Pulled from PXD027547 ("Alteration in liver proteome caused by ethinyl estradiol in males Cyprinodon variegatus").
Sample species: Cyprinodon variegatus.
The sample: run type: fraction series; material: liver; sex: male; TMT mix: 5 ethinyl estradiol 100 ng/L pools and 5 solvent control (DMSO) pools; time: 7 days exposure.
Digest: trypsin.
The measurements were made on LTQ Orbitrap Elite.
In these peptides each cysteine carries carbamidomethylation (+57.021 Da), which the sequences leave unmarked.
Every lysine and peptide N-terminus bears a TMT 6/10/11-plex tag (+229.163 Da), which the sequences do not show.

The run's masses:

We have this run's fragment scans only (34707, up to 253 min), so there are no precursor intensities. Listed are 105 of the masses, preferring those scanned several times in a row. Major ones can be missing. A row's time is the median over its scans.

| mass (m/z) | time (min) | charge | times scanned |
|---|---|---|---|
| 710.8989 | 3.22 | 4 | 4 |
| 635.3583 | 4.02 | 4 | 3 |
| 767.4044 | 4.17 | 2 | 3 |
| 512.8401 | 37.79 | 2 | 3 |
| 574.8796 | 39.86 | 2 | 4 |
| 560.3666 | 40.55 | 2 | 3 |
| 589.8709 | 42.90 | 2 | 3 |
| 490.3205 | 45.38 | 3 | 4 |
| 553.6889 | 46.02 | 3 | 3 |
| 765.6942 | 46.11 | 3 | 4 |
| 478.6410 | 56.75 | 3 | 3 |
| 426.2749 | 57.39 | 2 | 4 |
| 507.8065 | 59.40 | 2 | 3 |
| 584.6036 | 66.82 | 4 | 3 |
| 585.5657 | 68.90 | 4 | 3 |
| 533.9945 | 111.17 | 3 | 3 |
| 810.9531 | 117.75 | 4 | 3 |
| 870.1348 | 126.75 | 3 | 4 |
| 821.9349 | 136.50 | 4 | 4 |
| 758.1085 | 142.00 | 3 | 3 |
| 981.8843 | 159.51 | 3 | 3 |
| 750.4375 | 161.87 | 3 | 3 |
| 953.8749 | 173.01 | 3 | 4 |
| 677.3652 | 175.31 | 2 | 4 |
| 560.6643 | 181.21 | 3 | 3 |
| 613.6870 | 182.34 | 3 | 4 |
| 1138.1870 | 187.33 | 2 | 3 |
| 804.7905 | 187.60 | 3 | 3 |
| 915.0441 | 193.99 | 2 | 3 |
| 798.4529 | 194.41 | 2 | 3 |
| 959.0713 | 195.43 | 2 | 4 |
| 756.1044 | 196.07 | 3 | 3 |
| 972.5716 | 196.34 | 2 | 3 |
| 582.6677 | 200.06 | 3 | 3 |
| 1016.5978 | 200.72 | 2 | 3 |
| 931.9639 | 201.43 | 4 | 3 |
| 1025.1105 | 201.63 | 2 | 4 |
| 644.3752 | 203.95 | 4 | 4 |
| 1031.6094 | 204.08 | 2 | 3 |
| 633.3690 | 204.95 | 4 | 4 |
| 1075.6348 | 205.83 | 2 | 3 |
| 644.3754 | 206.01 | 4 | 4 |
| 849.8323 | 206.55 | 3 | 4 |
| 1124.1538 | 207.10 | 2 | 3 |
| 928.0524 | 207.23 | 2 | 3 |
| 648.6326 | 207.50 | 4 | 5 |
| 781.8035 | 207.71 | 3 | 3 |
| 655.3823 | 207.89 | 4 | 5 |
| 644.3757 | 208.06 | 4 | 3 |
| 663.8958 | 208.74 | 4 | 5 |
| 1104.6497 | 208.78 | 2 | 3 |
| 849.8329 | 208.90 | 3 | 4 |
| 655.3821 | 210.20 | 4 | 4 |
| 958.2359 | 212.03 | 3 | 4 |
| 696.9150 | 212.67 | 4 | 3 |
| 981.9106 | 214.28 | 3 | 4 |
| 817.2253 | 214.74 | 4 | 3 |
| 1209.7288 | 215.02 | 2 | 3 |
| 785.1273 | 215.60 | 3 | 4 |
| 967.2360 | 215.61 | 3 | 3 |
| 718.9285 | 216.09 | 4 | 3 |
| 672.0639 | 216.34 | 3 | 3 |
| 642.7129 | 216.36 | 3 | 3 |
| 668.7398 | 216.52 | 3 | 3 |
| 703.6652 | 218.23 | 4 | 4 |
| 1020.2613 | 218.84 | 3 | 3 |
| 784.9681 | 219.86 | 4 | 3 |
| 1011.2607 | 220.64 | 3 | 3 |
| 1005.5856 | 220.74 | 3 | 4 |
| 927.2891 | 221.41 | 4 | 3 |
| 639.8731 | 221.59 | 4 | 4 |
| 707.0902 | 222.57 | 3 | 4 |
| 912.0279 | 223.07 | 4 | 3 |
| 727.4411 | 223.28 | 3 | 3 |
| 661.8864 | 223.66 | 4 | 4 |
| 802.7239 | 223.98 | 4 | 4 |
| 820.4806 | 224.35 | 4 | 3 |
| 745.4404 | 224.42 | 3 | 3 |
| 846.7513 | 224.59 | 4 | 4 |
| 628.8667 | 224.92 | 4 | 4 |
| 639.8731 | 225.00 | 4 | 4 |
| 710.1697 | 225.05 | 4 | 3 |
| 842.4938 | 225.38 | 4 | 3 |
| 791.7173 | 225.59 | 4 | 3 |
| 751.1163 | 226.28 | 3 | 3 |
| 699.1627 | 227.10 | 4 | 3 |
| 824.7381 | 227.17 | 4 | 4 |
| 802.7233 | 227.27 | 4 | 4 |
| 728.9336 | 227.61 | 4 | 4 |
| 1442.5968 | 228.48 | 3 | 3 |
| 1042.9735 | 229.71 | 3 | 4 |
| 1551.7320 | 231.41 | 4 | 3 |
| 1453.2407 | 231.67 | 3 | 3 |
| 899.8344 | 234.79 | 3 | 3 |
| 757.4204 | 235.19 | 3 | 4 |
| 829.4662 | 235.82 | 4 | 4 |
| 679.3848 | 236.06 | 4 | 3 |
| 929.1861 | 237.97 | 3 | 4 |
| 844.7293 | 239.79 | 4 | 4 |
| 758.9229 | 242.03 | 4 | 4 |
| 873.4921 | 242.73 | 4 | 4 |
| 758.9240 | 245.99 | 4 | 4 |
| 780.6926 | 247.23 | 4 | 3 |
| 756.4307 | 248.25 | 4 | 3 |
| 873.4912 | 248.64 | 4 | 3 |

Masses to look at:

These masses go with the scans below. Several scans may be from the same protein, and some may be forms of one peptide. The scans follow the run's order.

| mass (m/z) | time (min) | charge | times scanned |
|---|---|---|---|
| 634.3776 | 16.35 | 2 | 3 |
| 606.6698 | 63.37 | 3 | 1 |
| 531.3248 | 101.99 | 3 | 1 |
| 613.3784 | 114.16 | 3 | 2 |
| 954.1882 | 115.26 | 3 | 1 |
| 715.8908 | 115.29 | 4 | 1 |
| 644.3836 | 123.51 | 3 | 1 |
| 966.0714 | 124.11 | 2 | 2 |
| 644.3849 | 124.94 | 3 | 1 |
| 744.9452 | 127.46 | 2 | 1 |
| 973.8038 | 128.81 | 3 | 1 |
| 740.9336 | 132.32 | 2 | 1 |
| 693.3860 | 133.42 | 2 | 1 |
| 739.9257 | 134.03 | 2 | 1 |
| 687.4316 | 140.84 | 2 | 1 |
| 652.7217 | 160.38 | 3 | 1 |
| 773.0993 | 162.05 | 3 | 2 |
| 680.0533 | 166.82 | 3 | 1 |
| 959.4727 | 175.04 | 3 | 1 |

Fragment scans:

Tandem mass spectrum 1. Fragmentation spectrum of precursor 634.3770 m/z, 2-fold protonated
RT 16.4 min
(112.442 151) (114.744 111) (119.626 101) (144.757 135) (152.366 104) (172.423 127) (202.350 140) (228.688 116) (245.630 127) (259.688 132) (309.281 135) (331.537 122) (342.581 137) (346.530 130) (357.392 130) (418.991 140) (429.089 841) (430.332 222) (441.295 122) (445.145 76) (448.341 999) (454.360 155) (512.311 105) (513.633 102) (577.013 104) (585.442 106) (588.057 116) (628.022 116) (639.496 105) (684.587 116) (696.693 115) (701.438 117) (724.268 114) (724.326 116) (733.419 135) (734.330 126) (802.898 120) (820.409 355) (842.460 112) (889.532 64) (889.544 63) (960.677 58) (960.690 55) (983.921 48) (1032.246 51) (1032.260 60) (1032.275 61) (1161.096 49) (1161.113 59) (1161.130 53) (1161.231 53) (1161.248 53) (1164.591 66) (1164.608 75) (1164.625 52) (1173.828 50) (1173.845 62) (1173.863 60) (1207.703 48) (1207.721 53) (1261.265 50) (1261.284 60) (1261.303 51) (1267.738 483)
Fragment assignments: no ion series assigned
Peptide: not identified

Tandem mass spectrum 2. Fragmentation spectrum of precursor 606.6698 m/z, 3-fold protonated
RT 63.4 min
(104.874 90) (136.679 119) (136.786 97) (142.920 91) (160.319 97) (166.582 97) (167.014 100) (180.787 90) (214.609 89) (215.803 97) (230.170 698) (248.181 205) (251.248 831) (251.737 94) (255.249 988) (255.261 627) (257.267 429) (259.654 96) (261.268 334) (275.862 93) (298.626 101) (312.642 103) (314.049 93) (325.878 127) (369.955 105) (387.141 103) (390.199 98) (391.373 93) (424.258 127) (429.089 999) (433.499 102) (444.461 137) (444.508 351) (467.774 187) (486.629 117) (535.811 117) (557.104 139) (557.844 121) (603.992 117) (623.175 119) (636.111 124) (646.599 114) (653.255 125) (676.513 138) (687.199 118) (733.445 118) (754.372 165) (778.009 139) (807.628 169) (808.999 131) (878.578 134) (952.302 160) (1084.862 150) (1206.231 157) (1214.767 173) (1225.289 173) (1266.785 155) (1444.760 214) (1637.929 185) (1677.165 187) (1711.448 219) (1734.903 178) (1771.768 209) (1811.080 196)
Fragment assignments: no ion series assigned
Peptide: not identified

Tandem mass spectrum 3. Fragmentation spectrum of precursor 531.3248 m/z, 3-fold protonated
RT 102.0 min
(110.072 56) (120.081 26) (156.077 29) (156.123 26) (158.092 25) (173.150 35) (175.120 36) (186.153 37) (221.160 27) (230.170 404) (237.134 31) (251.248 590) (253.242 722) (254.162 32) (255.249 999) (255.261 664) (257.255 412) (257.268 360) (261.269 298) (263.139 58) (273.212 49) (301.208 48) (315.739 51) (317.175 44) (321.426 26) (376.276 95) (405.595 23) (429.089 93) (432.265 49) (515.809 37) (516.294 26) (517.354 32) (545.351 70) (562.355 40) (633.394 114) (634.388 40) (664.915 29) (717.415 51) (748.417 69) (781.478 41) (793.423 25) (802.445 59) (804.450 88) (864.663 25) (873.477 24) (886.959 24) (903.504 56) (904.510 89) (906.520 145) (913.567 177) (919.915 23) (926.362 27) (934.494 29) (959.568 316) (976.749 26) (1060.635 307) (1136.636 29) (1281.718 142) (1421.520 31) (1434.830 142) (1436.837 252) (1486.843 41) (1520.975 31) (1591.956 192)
Fragment assignments: y1 (376.276), y2 (562.355), y3 (633.394), y4 (748.417), y5 (934.494), b1 (301.208), b4 (959.568), b5^2+ (515.809), a1 (273.212), p (1591.956), intact tag (230.170)
Peptide: AKWDAWK
Match confidence: 90%
Close rivals: none in contention

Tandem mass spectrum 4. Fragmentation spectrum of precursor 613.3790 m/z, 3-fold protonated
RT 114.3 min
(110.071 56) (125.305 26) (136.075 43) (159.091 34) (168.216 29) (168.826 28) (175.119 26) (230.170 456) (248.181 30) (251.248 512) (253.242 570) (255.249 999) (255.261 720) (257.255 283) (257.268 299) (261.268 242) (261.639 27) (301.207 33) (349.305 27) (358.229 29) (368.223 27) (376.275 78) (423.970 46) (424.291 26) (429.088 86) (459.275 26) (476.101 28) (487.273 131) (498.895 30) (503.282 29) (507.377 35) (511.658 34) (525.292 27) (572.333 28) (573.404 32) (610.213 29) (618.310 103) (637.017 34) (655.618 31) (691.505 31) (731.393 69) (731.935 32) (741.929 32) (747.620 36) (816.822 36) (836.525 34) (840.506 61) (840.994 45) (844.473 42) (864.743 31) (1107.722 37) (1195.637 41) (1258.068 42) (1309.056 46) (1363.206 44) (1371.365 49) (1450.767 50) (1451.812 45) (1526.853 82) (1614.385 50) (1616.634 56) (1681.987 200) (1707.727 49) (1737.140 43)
Fragment assignments: y1 (376.275), y3^2+ (424.291), y5 (1107.722), b1 (301.207), b2 (358.229), b3 (487.273), b4 (618.310), b5 (731.393), b6 (844.473), b9^2+ (731.935), a3 (459.275), intact tag (230.170)
Peptide: AGEMLLFNKK
Match confidence: 90%
Close rivals: none in contention

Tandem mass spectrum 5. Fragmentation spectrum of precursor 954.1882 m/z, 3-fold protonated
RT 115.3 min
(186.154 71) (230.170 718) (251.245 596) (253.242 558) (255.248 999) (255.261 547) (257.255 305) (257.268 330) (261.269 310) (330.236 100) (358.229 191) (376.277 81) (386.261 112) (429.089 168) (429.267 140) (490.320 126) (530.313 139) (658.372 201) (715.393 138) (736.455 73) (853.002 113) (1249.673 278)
Fragment assignments: y1 (376.277), y2 (490.320), y4 (736.455), y9 (1249.673), b1 (358.229), b2 (429.267), b3 (530.313), b4 (658.372), b5 (715.393), a1 (330.236), intact tag (230.170)
Peptide: QATQGPCNAPKPGMLDFVNK
Match confidence: 90%
Close rivals: none in contention

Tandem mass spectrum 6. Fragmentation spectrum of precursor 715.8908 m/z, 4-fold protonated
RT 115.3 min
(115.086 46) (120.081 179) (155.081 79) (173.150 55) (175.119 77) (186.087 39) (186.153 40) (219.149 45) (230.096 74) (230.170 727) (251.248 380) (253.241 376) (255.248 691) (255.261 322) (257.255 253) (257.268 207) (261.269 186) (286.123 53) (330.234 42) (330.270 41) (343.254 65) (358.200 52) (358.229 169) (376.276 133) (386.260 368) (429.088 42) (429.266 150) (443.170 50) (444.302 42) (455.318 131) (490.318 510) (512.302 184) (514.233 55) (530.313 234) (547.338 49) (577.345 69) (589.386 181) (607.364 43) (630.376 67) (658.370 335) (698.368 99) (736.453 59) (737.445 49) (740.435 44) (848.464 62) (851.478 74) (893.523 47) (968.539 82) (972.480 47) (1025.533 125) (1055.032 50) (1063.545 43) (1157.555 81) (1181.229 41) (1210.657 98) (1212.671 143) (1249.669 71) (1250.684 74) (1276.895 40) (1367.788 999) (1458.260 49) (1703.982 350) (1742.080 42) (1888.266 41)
Same neutral mass as scan 5, in a different charge state and at about the same time. Recurring here: scan 5's b1, b2, b3, b4, y1, y2, y4 and y9.
Fragment assignments: y1 (376.276), y2 (490.318), y3 (589.386), y4 (736.453), y5 (851.478), y9 (1249.669), y11 (1703.982), b1 (358.229), b2 (429.266), b3 (530.313), b4 (658.370), b7 (972.480), b9 (1157.555), b3-18 (512.302), b5-17 (698.368), a1 (330.234), a4 (630.376), internal PGM (286.123), internal QGPC (443.170), internal PGMLD (514.233), internal PKPGM (740.435), imm F (120.081), intact tag (230.170), y9 isotope (1250.684)
Peptide: QATQGPCNAPKPGMLDFVNK
Match confidence: 99%
Close rivals: none in contention

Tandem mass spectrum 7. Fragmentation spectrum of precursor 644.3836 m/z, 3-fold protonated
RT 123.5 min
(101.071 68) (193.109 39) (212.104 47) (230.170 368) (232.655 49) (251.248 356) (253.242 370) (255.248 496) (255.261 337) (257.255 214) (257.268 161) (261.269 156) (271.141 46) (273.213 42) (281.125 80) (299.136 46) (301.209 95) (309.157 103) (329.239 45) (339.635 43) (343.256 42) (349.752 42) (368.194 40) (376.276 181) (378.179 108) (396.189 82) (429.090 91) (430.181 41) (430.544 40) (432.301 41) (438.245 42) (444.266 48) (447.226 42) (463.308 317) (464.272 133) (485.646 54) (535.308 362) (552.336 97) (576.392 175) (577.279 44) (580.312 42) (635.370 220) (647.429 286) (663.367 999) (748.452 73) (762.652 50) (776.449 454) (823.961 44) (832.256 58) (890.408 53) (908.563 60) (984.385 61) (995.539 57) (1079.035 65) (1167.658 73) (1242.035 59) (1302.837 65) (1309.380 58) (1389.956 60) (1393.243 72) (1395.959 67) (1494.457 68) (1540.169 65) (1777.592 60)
Fragment assignments: y1 (376.276), y2 (463.308), y3 (576.392), y4 (647.429), b1 (301.209), b2 (464.272), b3 (535.308), b4 (663.367), b5 (776.449), a1 (273.213), a4 (635.370), a5 (748.452), internal PNS-18 (281.125), internal PNS (299.136), internal PPN (309.157), internal PPNS (396.189), internal PPNSLA (580.312), imm Q (101.071), intact tag (230.170)
Peptide: AYAQLPPNSLALSK
Match confidence: 99%
Close rivals: none in contention

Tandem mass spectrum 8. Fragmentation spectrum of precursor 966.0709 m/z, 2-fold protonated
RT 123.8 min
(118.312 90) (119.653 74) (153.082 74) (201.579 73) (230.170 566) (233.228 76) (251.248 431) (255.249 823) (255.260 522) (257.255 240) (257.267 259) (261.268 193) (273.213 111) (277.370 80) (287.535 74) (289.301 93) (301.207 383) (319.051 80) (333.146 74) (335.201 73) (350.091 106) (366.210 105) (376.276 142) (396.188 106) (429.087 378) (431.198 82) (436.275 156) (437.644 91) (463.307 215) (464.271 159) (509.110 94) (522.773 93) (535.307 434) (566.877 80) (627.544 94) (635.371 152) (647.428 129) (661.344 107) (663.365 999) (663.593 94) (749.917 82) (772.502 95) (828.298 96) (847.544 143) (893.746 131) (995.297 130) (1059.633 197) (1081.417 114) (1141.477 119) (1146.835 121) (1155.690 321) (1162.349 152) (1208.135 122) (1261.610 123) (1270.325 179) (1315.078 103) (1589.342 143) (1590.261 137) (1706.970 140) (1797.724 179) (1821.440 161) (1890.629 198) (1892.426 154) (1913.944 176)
The same neutral mass as scan 7, at another charge and at about the same time. Shared peaks include scan 7's b1, b2, b3, b4, y1, y2 and y4.
Fragment assignments: y1 (376.276), y2 (463.307), y4 (647.428), y6 (847.544), y9 (1155.690), b1 (301.207), b2 (464.271), b3 (535.307), b4 (663.365), a1 (273.213), a2 (436.275), a4 (635.371), internal PPNS (396.188), intact tag (230.170)
Peptide: AYAQLPPNSLALSK
Match confidence: 99%
Close rivals: none in contention

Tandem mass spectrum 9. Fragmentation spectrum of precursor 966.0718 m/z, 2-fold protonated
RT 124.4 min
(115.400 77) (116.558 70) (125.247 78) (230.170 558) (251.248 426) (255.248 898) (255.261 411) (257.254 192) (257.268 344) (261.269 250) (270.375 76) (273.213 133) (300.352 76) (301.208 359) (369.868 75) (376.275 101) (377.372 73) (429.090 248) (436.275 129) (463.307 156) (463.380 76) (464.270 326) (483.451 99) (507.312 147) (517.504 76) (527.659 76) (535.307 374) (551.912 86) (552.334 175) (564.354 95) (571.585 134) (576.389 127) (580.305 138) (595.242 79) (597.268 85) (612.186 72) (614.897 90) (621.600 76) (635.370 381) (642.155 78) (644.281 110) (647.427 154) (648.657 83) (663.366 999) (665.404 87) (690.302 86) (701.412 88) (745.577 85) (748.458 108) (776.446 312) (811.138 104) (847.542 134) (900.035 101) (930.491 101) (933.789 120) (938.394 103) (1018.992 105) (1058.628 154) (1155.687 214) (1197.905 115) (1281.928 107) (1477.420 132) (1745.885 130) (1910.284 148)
Same neutral mass as scan 7, in a different charge state. Shared peaks include that scan's b2, b3, b4, b5, y1, y2, y3 and y4.
Fragment assignments: y1 (376.275), y2 (463.307), y3 (576.389), y4 (647.427), y6 (847.542), y8 (1058.628), y9 (1155.687), b1 (301.208), b2 (464.270), b3 (535.307), b4 (663.366), b5 (776.446), a1 (273.213), a2 (436.275), a3 (507.312), a4 (635.370), a5 (748.458), internal PPNSLA (580.305), intact tag (230.170)
Peptide: AYAQLPPNSLALSK
Match confidence: 99%
Close rivals: none in contention

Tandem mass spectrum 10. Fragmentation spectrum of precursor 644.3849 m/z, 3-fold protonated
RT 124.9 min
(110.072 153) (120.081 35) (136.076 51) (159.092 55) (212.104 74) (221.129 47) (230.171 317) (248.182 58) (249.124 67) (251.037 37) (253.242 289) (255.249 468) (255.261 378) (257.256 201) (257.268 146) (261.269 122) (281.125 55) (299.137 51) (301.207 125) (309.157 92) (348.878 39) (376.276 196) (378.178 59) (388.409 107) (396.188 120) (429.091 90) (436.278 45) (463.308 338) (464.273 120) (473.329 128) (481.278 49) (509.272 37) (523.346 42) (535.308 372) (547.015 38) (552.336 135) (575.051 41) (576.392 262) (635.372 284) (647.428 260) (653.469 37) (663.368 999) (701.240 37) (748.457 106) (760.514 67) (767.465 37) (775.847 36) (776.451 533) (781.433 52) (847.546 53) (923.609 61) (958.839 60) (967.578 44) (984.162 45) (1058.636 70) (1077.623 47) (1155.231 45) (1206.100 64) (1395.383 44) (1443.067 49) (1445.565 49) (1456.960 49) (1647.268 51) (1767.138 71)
The same neutral mass as scan 9, at another charge. Shared peaks include that scan's b4, b5, y1, y2, y3, y4, y6 and y8.
Fragment assignments: y1 (376.276), y2 (463.308), y3 (576.392), y4 (647.428), y5 (760.514), y6 (847.546), y8 (1058.636), b1 (301.207), b2 (464.273), b3 (535.308), b4 (663.368), b5 (776.451), a2 (436.278), a4 (635.372), a5 (748.457), internal PN (212.104), internal PNS-18 (281.125), internal PNS (299.137), internal PPN (309.157), internal PPNS (396.188), internal PPNSL (509.272), imm Y (136.076), intact tag (230.171)
Peptide: AYAQLPPNSLALSK
Match confidence: 99%
Close rivals: none in contention

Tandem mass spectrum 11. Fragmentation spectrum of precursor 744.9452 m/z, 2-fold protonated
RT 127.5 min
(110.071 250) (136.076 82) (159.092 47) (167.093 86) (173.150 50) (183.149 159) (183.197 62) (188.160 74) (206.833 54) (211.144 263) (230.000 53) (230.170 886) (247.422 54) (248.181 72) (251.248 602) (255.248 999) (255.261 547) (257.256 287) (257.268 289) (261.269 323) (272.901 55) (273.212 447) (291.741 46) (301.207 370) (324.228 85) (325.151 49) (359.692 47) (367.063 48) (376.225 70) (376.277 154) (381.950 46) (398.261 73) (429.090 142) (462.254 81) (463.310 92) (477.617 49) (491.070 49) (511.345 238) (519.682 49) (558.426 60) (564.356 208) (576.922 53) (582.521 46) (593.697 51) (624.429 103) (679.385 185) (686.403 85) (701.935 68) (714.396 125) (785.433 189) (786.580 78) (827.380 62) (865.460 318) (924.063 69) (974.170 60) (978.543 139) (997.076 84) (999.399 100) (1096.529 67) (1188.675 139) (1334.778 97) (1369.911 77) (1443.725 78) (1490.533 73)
Fragment assignments: y1 (376.277), y2 (463.310), y3 (564.356), y4 (679.385), y5 (865.460), y6 (978.543), y8 (1188.675), b1 (301.207), b2 (398.261), b3 (511.345), b4 (624.429), a1 (273.212), internal PLI (324.228), imm W (159.092), intact tag (230.170)
Peptide: APLIWDTSK
Match confidence: 99%
Close rivals: none in contention

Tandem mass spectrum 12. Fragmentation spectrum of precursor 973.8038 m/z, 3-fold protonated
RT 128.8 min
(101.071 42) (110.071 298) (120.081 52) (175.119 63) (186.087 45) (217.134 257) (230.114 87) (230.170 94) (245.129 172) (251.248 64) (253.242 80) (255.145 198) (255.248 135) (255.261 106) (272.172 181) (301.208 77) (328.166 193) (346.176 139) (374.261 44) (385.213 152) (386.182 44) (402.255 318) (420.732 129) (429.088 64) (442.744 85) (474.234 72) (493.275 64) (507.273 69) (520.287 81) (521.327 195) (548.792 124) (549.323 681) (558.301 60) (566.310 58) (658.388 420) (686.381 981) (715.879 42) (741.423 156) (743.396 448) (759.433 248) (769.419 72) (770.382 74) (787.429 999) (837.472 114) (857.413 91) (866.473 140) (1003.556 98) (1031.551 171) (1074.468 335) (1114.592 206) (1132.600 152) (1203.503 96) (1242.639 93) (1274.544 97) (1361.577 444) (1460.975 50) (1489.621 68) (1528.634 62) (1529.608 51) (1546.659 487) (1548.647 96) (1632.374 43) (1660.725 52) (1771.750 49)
Fragment assignments: y1 (175.119), y2 (272.172), y4 (520.287), y6 (770.382), y7 (857.413), y9 (1074.468), y10 (1203.503), y11 (1274.544), y12 (1361.577), y14 (1546.659), b1 (301.208), b2 (402.255), b3 (549.323), b4 (686.381), b5 (787.429), b6^2+ (442.744), b7 (1031.551), b8 (1132.600), b11^2+ (715.879), y2-17 (255.145), y14-18 (1528.634), b5-18 (769.419), b5-18^2+ (385.213), b6-18 (866.473), b7-18^2+ (507.273), b8-18 (1114.592), b9-18 (1242.639), a2 (374.261), a3 (521.327), a4 (658.388), a5 (759.433), a7 (1003.556), internal GQ (186.087), internal PF-28 (217.134), internal TQ (230.114), internal PF (245.129), internal TPF-18 (328.166), internal TPF (346.176), internal TFH (386.182), internal PFTQ (474.234), imm Q (101.071), imm H (110.071), imm F (120.081), intact tag (230.170)
Peptide: ATFHTPFTQLGQSAEGCSSYTFPR
Match confidence: 99%
Close rivals: none in contention

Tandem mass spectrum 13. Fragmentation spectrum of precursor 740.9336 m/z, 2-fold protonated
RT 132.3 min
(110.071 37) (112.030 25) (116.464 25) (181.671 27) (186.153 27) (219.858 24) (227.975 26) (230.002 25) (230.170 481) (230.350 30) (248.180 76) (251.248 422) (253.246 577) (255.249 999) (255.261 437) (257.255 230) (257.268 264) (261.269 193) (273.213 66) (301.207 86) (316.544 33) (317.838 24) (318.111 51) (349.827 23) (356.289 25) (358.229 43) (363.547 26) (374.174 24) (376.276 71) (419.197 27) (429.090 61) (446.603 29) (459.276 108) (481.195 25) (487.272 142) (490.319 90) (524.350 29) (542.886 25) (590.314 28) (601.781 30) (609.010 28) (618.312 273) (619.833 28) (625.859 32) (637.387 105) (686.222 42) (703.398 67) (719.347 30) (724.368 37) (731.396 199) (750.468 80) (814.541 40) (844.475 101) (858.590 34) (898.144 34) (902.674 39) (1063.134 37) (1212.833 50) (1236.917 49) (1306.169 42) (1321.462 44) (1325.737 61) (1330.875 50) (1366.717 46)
Relative to scan 4, this peptide measures about 357.26 Da lighter. The peaks in common include scan 4's b1, b2, b3, b4, b5, b6 and y1. Shifted by that mass: that scan's y5 to 750.468 (y4 here).
Fragment assignments: y1 (376.276), y2 (490.319), y3 (637.387), y4 (750.468), b1 (301.207), b2 (358.229), b3 (487.272), b4 (618.312), b5 (731.396), b6 (844.475), a1 (273.213), a3 (459.276), a4 (590.314), a5 (703.398), internal GEM (318.111), internal EML (374.174), intact tag (230.170)
Peptide: AGEMLLFNK
Match confidence: 99%
Close rivals: none in contention

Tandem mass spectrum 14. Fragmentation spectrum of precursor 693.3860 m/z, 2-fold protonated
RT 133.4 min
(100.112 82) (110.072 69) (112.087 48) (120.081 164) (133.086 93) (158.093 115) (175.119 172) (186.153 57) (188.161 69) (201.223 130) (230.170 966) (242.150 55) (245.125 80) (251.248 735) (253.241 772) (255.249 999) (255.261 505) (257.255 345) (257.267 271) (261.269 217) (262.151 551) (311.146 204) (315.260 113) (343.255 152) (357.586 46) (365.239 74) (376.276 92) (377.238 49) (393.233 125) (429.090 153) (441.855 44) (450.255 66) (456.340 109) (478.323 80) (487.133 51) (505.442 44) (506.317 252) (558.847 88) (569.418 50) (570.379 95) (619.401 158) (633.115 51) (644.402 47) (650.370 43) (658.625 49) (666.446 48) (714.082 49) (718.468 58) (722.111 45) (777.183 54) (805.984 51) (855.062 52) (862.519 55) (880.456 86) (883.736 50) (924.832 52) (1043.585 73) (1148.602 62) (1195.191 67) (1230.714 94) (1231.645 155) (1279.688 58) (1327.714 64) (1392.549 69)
Fragment assignments: y1 (175.119), y2 (262.151), y8 (880.456), b1 (393.233), b2 (506.317), b3 (619.401), b4 (718.468), b6 (862.519), y1-17 (158.093), y2-17 (245.125), a1 (365.239), a2 (478.323), imm R-17 (112.087), imm F (120.081), intact tag (230.170)
Peptide: YLLVSGFDSR
Match confidence: 99%
Close rivals: none in contention

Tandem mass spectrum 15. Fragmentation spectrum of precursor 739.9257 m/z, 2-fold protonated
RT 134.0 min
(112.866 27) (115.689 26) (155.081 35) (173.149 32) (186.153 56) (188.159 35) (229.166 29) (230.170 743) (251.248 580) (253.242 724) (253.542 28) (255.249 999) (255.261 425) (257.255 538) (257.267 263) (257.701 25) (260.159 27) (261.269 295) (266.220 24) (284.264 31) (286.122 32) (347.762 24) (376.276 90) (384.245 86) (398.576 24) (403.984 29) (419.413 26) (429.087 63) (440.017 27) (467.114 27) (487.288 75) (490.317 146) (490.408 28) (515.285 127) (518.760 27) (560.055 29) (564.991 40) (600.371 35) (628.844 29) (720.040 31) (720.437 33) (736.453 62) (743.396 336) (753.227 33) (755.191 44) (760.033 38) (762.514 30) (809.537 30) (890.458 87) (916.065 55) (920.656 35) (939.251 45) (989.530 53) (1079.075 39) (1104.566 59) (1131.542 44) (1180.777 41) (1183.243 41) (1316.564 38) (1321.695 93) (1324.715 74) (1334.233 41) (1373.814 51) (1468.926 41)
Compared with scan 6, this peptide measures about 1381.70 Da lighter. The peaks in common include that scan's y1, y2 and y4.
Fragment assignments: y1 (376.276), y2 (490.317), y4 (736.453), b2 (384.245), b3 (515.285), b5 (743.396), b6 (890.458), b7 (989.530), a3 (487.288), intact tag (230.170)
Peptide: PGMLDFVNK
Match confidence: 80%
Close rivals: none in contention

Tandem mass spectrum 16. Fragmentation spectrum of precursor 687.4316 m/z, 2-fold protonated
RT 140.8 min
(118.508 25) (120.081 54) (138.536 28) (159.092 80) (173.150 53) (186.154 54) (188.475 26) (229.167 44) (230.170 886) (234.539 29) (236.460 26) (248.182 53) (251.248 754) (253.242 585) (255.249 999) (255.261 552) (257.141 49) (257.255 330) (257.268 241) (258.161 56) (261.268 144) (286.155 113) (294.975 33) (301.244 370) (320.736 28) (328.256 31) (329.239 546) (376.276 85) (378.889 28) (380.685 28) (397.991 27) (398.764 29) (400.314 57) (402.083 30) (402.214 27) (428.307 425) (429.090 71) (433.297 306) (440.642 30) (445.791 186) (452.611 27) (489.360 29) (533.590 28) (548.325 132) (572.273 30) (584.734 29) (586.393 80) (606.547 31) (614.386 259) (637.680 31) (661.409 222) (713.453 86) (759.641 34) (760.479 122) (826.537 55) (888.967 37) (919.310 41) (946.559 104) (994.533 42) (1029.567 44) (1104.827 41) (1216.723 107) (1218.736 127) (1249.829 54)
Fragment assignments: y1 (376.276), y2 (433.297), y3 (548.325), y4 (661.409), y5 (760.479), y6 (946.559), b1 (329.239), b2 (428.307), b3 (614.386), b4 (713.453), b5 (826.537), a1 (301.244), a2 (400.314), a3 (586.393), imm W (159.092), intact tag (230.170)
Peptide: VVWVLDGK
Match confidence: 99%
Close rivals: none in contention

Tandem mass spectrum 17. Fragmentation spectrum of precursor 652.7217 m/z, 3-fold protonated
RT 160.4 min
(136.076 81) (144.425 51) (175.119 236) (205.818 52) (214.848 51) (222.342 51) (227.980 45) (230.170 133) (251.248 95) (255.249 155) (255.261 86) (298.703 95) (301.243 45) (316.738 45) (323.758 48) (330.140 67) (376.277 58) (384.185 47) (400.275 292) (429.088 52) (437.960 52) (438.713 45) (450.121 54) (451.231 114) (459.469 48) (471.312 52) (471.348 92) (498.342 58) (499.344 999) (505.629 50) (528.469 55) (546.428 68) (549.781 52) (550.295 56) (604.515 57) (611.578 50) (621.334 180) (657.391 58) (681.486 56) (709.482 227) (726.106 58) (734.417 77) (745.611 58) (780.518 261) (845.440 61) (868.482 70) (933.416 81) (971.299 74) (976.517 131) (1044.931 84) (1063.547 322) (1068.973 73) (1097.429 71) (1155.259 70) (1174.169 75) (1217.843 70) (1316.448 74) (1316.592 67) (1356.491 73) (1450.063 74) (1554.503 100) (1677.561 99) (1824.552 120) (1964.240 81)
Fragment assignments: y1 (175.119), y3 (451.231), y4 (550.295), y5 (621.334), y6 (734.417), y9 (976.517), y10 (1063.547), b2 (400.275), b3 (499.344), b5 (709.482), b6 (780.518), a1 (301.243), a3 (471.348), a5 (681.486), internal SGGQ (330.140), intact tag (230.170)
Peptide: VAVPLAISGGQIAVFER
Match confidence: 99%
Close rivals: none in contention

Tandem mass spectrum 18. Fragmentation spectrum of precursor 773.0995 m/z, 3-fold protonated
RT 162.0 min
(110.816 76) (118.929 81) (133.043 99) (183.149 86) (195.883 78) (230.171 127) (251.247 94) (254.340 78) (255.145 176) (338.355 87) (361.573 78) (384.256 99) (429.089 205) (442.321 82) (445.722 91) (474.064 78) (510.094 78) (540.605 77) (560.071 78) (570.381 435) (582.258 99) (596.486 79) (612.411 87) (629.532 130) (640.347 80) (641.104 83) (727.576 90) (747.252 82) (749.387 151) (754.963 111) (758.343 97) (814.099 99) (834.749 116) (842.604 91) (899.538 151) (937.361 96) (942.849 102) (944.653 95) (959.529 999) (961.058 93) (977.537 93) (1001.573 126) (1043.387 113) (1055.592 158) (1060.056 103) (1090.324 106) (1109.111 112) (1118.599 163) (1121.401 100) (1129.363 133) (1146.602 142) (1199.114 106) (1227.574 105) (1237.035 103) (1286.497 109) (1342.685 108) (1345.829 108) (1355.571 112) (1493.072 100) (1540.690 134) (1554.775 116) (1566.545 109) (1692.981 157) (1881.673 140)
Fragment assignments: y6 (749.387), y8 (959.529), b2 (442.321), b3 (570.381), b6 (899.538), b8 (1146.602), y2-17 (255.145), a8 (1118.599), imm C(cam) (133.043), intact tag (230.171)
Peptide: VLQLTDSCIVPISYQVPR
Match confidence: 90%
Close rivals: none in contention

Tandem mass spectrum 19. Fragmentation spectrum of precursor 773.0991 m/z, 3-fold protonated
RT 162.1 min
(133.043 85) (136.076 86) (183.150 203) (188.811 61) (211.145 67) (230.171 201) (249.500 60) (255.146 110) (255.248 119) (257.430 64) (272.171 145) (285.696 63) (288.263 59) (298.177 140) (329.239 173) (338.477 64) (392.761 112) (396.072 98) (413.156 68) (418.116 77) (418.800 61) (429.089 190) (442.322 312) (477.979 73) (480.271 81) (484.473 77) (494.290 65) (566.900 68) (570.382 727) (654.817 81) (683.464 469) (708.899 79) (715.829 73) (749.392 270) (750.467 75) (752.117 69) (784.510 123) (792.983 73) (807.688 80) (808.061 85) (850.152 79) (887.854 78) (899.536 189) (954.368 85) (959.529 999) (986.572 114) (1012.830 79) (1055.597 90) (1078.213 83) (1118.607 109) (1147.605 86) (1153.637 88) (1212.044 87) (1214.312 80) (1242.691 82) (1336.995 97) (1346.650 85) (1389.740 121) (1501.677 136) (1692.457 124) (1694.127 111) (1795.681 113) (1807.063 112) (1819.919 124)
Same precursor as scan 18 and at about the same time. Shared peaks include scan 18's b2, b3, b6, y6 and y8.
Fragment assignments: y2 (272.171), y6 (749.392), y8 (959.529), y8^2+ (480.271), b1 (329.239), b2 (442.322), b3 (570.382), b4 (683.464), b5 (784.510), b6 (899.536), b7 (986.572), y2-17 (255.146), internal PI-28 (183.150), internal PI (211.145), internal PIS (298.177), imm C(cam) (133.043), imm Y (136.076), intact tag (230.171)
Peptide: VLQLTDSCIVPISYQVPR
Match confidence: 99%
Close rivals: none in contention

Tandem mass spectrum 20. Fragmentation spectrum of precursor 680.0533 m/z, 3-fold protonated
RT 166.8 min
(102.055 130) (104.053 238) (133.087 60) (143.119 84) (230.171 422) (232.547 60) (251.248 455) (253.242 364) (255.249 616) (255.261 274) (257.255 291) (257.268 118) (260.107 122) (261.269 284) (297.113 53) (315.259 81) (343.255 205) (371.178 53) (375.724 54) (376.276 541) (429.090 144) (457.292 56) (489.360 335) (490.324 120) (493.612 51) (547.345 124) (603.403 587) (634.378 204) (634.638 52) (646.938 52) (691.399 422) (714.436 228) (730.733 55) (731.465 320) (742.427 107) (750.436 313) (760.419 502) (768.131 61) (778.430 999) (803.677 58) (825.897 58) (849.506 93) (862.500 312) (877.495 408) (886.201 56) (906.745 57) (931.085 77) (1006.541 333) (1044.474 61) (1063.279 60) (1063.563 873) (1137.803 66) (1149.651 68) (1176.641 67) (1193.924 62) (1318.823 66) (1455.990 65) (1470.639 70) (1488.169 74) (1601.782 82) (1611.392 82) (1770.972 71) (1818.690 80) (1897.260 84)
Fragment assignments: y1 (376.276), y2 (489.360), y3 (603.403), y4 (731.465), y5 (862.500), b1 (343.255), b2 (490.324), b3 (547.345), b4 (634.378), b5 (691.399), b6 (778.430), b7 (877.495), b8 (1006.541), b9 (1063.563), b10 (1176.641), y4-17 (714.436), b6-18 (760.419), a1 (315.259), a6 (750.436), a7 (849.506), internal MQ (260.107), imm E (102.055), imm M (104.053), intact tag (230.171)
Peptide: LFGSGSVEGIMQNLK
Match confidence: 99%
Close rivals: none in contention

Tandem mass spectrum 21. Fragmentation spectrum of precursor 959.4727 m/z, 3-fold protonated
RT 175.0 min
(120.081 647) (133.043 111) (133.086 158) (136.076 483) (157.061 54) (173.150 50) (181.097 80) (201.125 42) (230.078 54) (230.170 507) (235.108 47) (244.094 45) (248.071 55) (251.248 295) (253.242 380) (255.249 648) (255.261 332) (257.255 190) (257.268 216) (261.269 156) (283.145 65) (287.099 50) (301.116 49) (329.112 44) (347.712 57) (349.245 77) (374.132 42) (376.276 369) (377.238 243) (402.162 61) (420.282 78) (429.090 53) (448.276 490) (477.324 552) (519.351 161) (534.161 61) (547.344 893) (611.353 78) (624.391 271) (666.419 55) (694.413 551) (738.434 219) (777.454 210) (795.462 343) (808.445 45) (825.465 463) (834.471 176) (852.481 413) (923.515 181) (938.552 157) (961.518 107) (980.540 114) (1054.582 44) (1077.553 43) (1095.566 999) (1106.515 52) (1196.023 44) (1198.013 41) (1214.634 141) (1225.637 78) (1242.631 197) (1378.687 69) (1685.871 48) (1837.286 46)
Fragment assignments: y1 (376.276), y2 (477.324), y3 (624.391), y4 (738.434), y5 (825.465), y6 (938.552), b1 (377.238), b2 (448.276), b3 (547.344), b4 (694.413), b5 (795.462), b6 (852.481), b7 (923.515), b8 (980.540), b9 (1095.566), b10 (1242.631), y5-17 (808.445), b5-18 (777.454), b6-18 (834.471), b9-18 (1077.553), a1 (349.245), a2 (420.282), a3 (519.351), a4 (666.419), a10 (1214.634), internal LS (201.125), internal ND (230.078), internal AGD (244.094), internal CS (248.071), internal GND (287.099), internal GAGD (301.116), internal SGND (374.132), imm F (120.081), imm C(cam) (133.043), imm Y (136.076), intact tag (230.170)
Peptide: FAVFTGAGDFYCSGNDLSNFTK
Match confidence: 99%
Close rivals: none in contention

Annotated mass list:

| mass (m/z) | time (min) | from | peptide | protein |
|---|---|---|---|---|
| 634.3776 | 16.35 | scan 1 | unlabelled | - |
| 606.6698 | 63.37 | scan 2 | unlabelled | - |
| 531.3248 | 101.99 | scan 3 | AKWDAWK | Enoyl-CoA delta isomerase 2 (A0A3Q2DEZ3) |
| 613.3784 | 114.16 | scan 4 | AGEMLLFNKK | Enoyl-CoA delta isomerase 2 (A0A3Q2DEZ3) |
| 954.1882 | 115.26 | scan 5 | QATQGPCNAPKPGMLDFVNK | Enoyl-CoA delta isomerase 2 (A0A3Q2DEZ3) |
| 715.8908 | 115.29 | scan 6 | QATQGPCNAPKPGMLDFVNK | Enoyl-CoA delta isomerase 2 (A0A3Q2DEZ3) |
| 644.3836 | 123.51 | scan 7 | AYAQLPPNSLALSK | Enoyl-CoA delta isomerase 2 (A0A3Q2DEZ3) |
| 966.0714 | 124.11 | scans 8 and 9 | AYAQLPPNSLALSK | Enoyl-CoA delta isomerase 2 (A0A3Q2DEZ3) |
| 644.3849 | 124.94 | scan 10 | AYAQLPPNSLALSK | Enoyl-CoA delta isomerase 2 (A0A3Q2DEZ3) |
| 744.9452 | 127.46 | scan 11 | APLIWDTSK | Coronin (A0A3Q2FRE5) |
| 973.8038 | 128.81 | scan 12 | ATFHTPFTQLGQSAEGCSSYTFPR | Enoyl-CoA delta isomerase 2 (A0A3Q2DEZ3) |
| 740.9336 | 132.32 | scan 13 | AGEMLLFNK | Enoyl-CoA delta isomerase 2 (A0A3Q2DEZ3) |
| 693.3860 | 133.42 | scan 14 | YLLVSGFDSR | Coronin (A0A3Q2FRE5) |
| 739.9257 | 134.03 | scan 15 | PGMLDFVNK (uncertain) | Enoyl-CoA delta isomerase 2 (A0A3Q2DEZ3), if the peptide is right |
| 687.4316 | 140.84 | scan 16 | VVWVLDGK | Coronin (A0A3Q2FRE5) |
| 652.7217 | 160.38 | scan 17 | VAVPLAISGGQIAVFER | Coronin (A0A3Q2FRE5) |
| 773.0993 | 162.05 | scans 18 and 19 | VLQLTDSCIVPISYQVPR | Coronin (A0A3Q2FRE5) |
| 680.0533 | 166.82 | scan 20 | LFGSGSVEGIMQNLK | 3-hydroxyisobutyryl-CoA hydrolase (A0A3Q2EJ06) |
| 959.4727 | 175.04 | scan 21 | FAVFTGAGDFYCSGNDLSNFTK | Enoyl-CoA delta isomerase 2 (A0A3Q2DEZ3) |

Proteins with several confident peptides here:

- Scans 3, 4, 5, 6, 7, 8, 9, 10, 12, 13 and 21: 7 peptides of Enoyl-CoA delta isomerase 2 (A0A3Q2DEZ3). These scans cover residues 73-99, 189-210, 269-292, 299-308 and 339-352 of its 397 residues. Scan 15 may belong here too.
- Scans 11, 14, 16, 17, 18 and 19: 5 peptides of Coronin (A0A3Q2FRE5). These scans cover residues 150-158, 331-348, 508-524 and 684-701 of its 952 residues.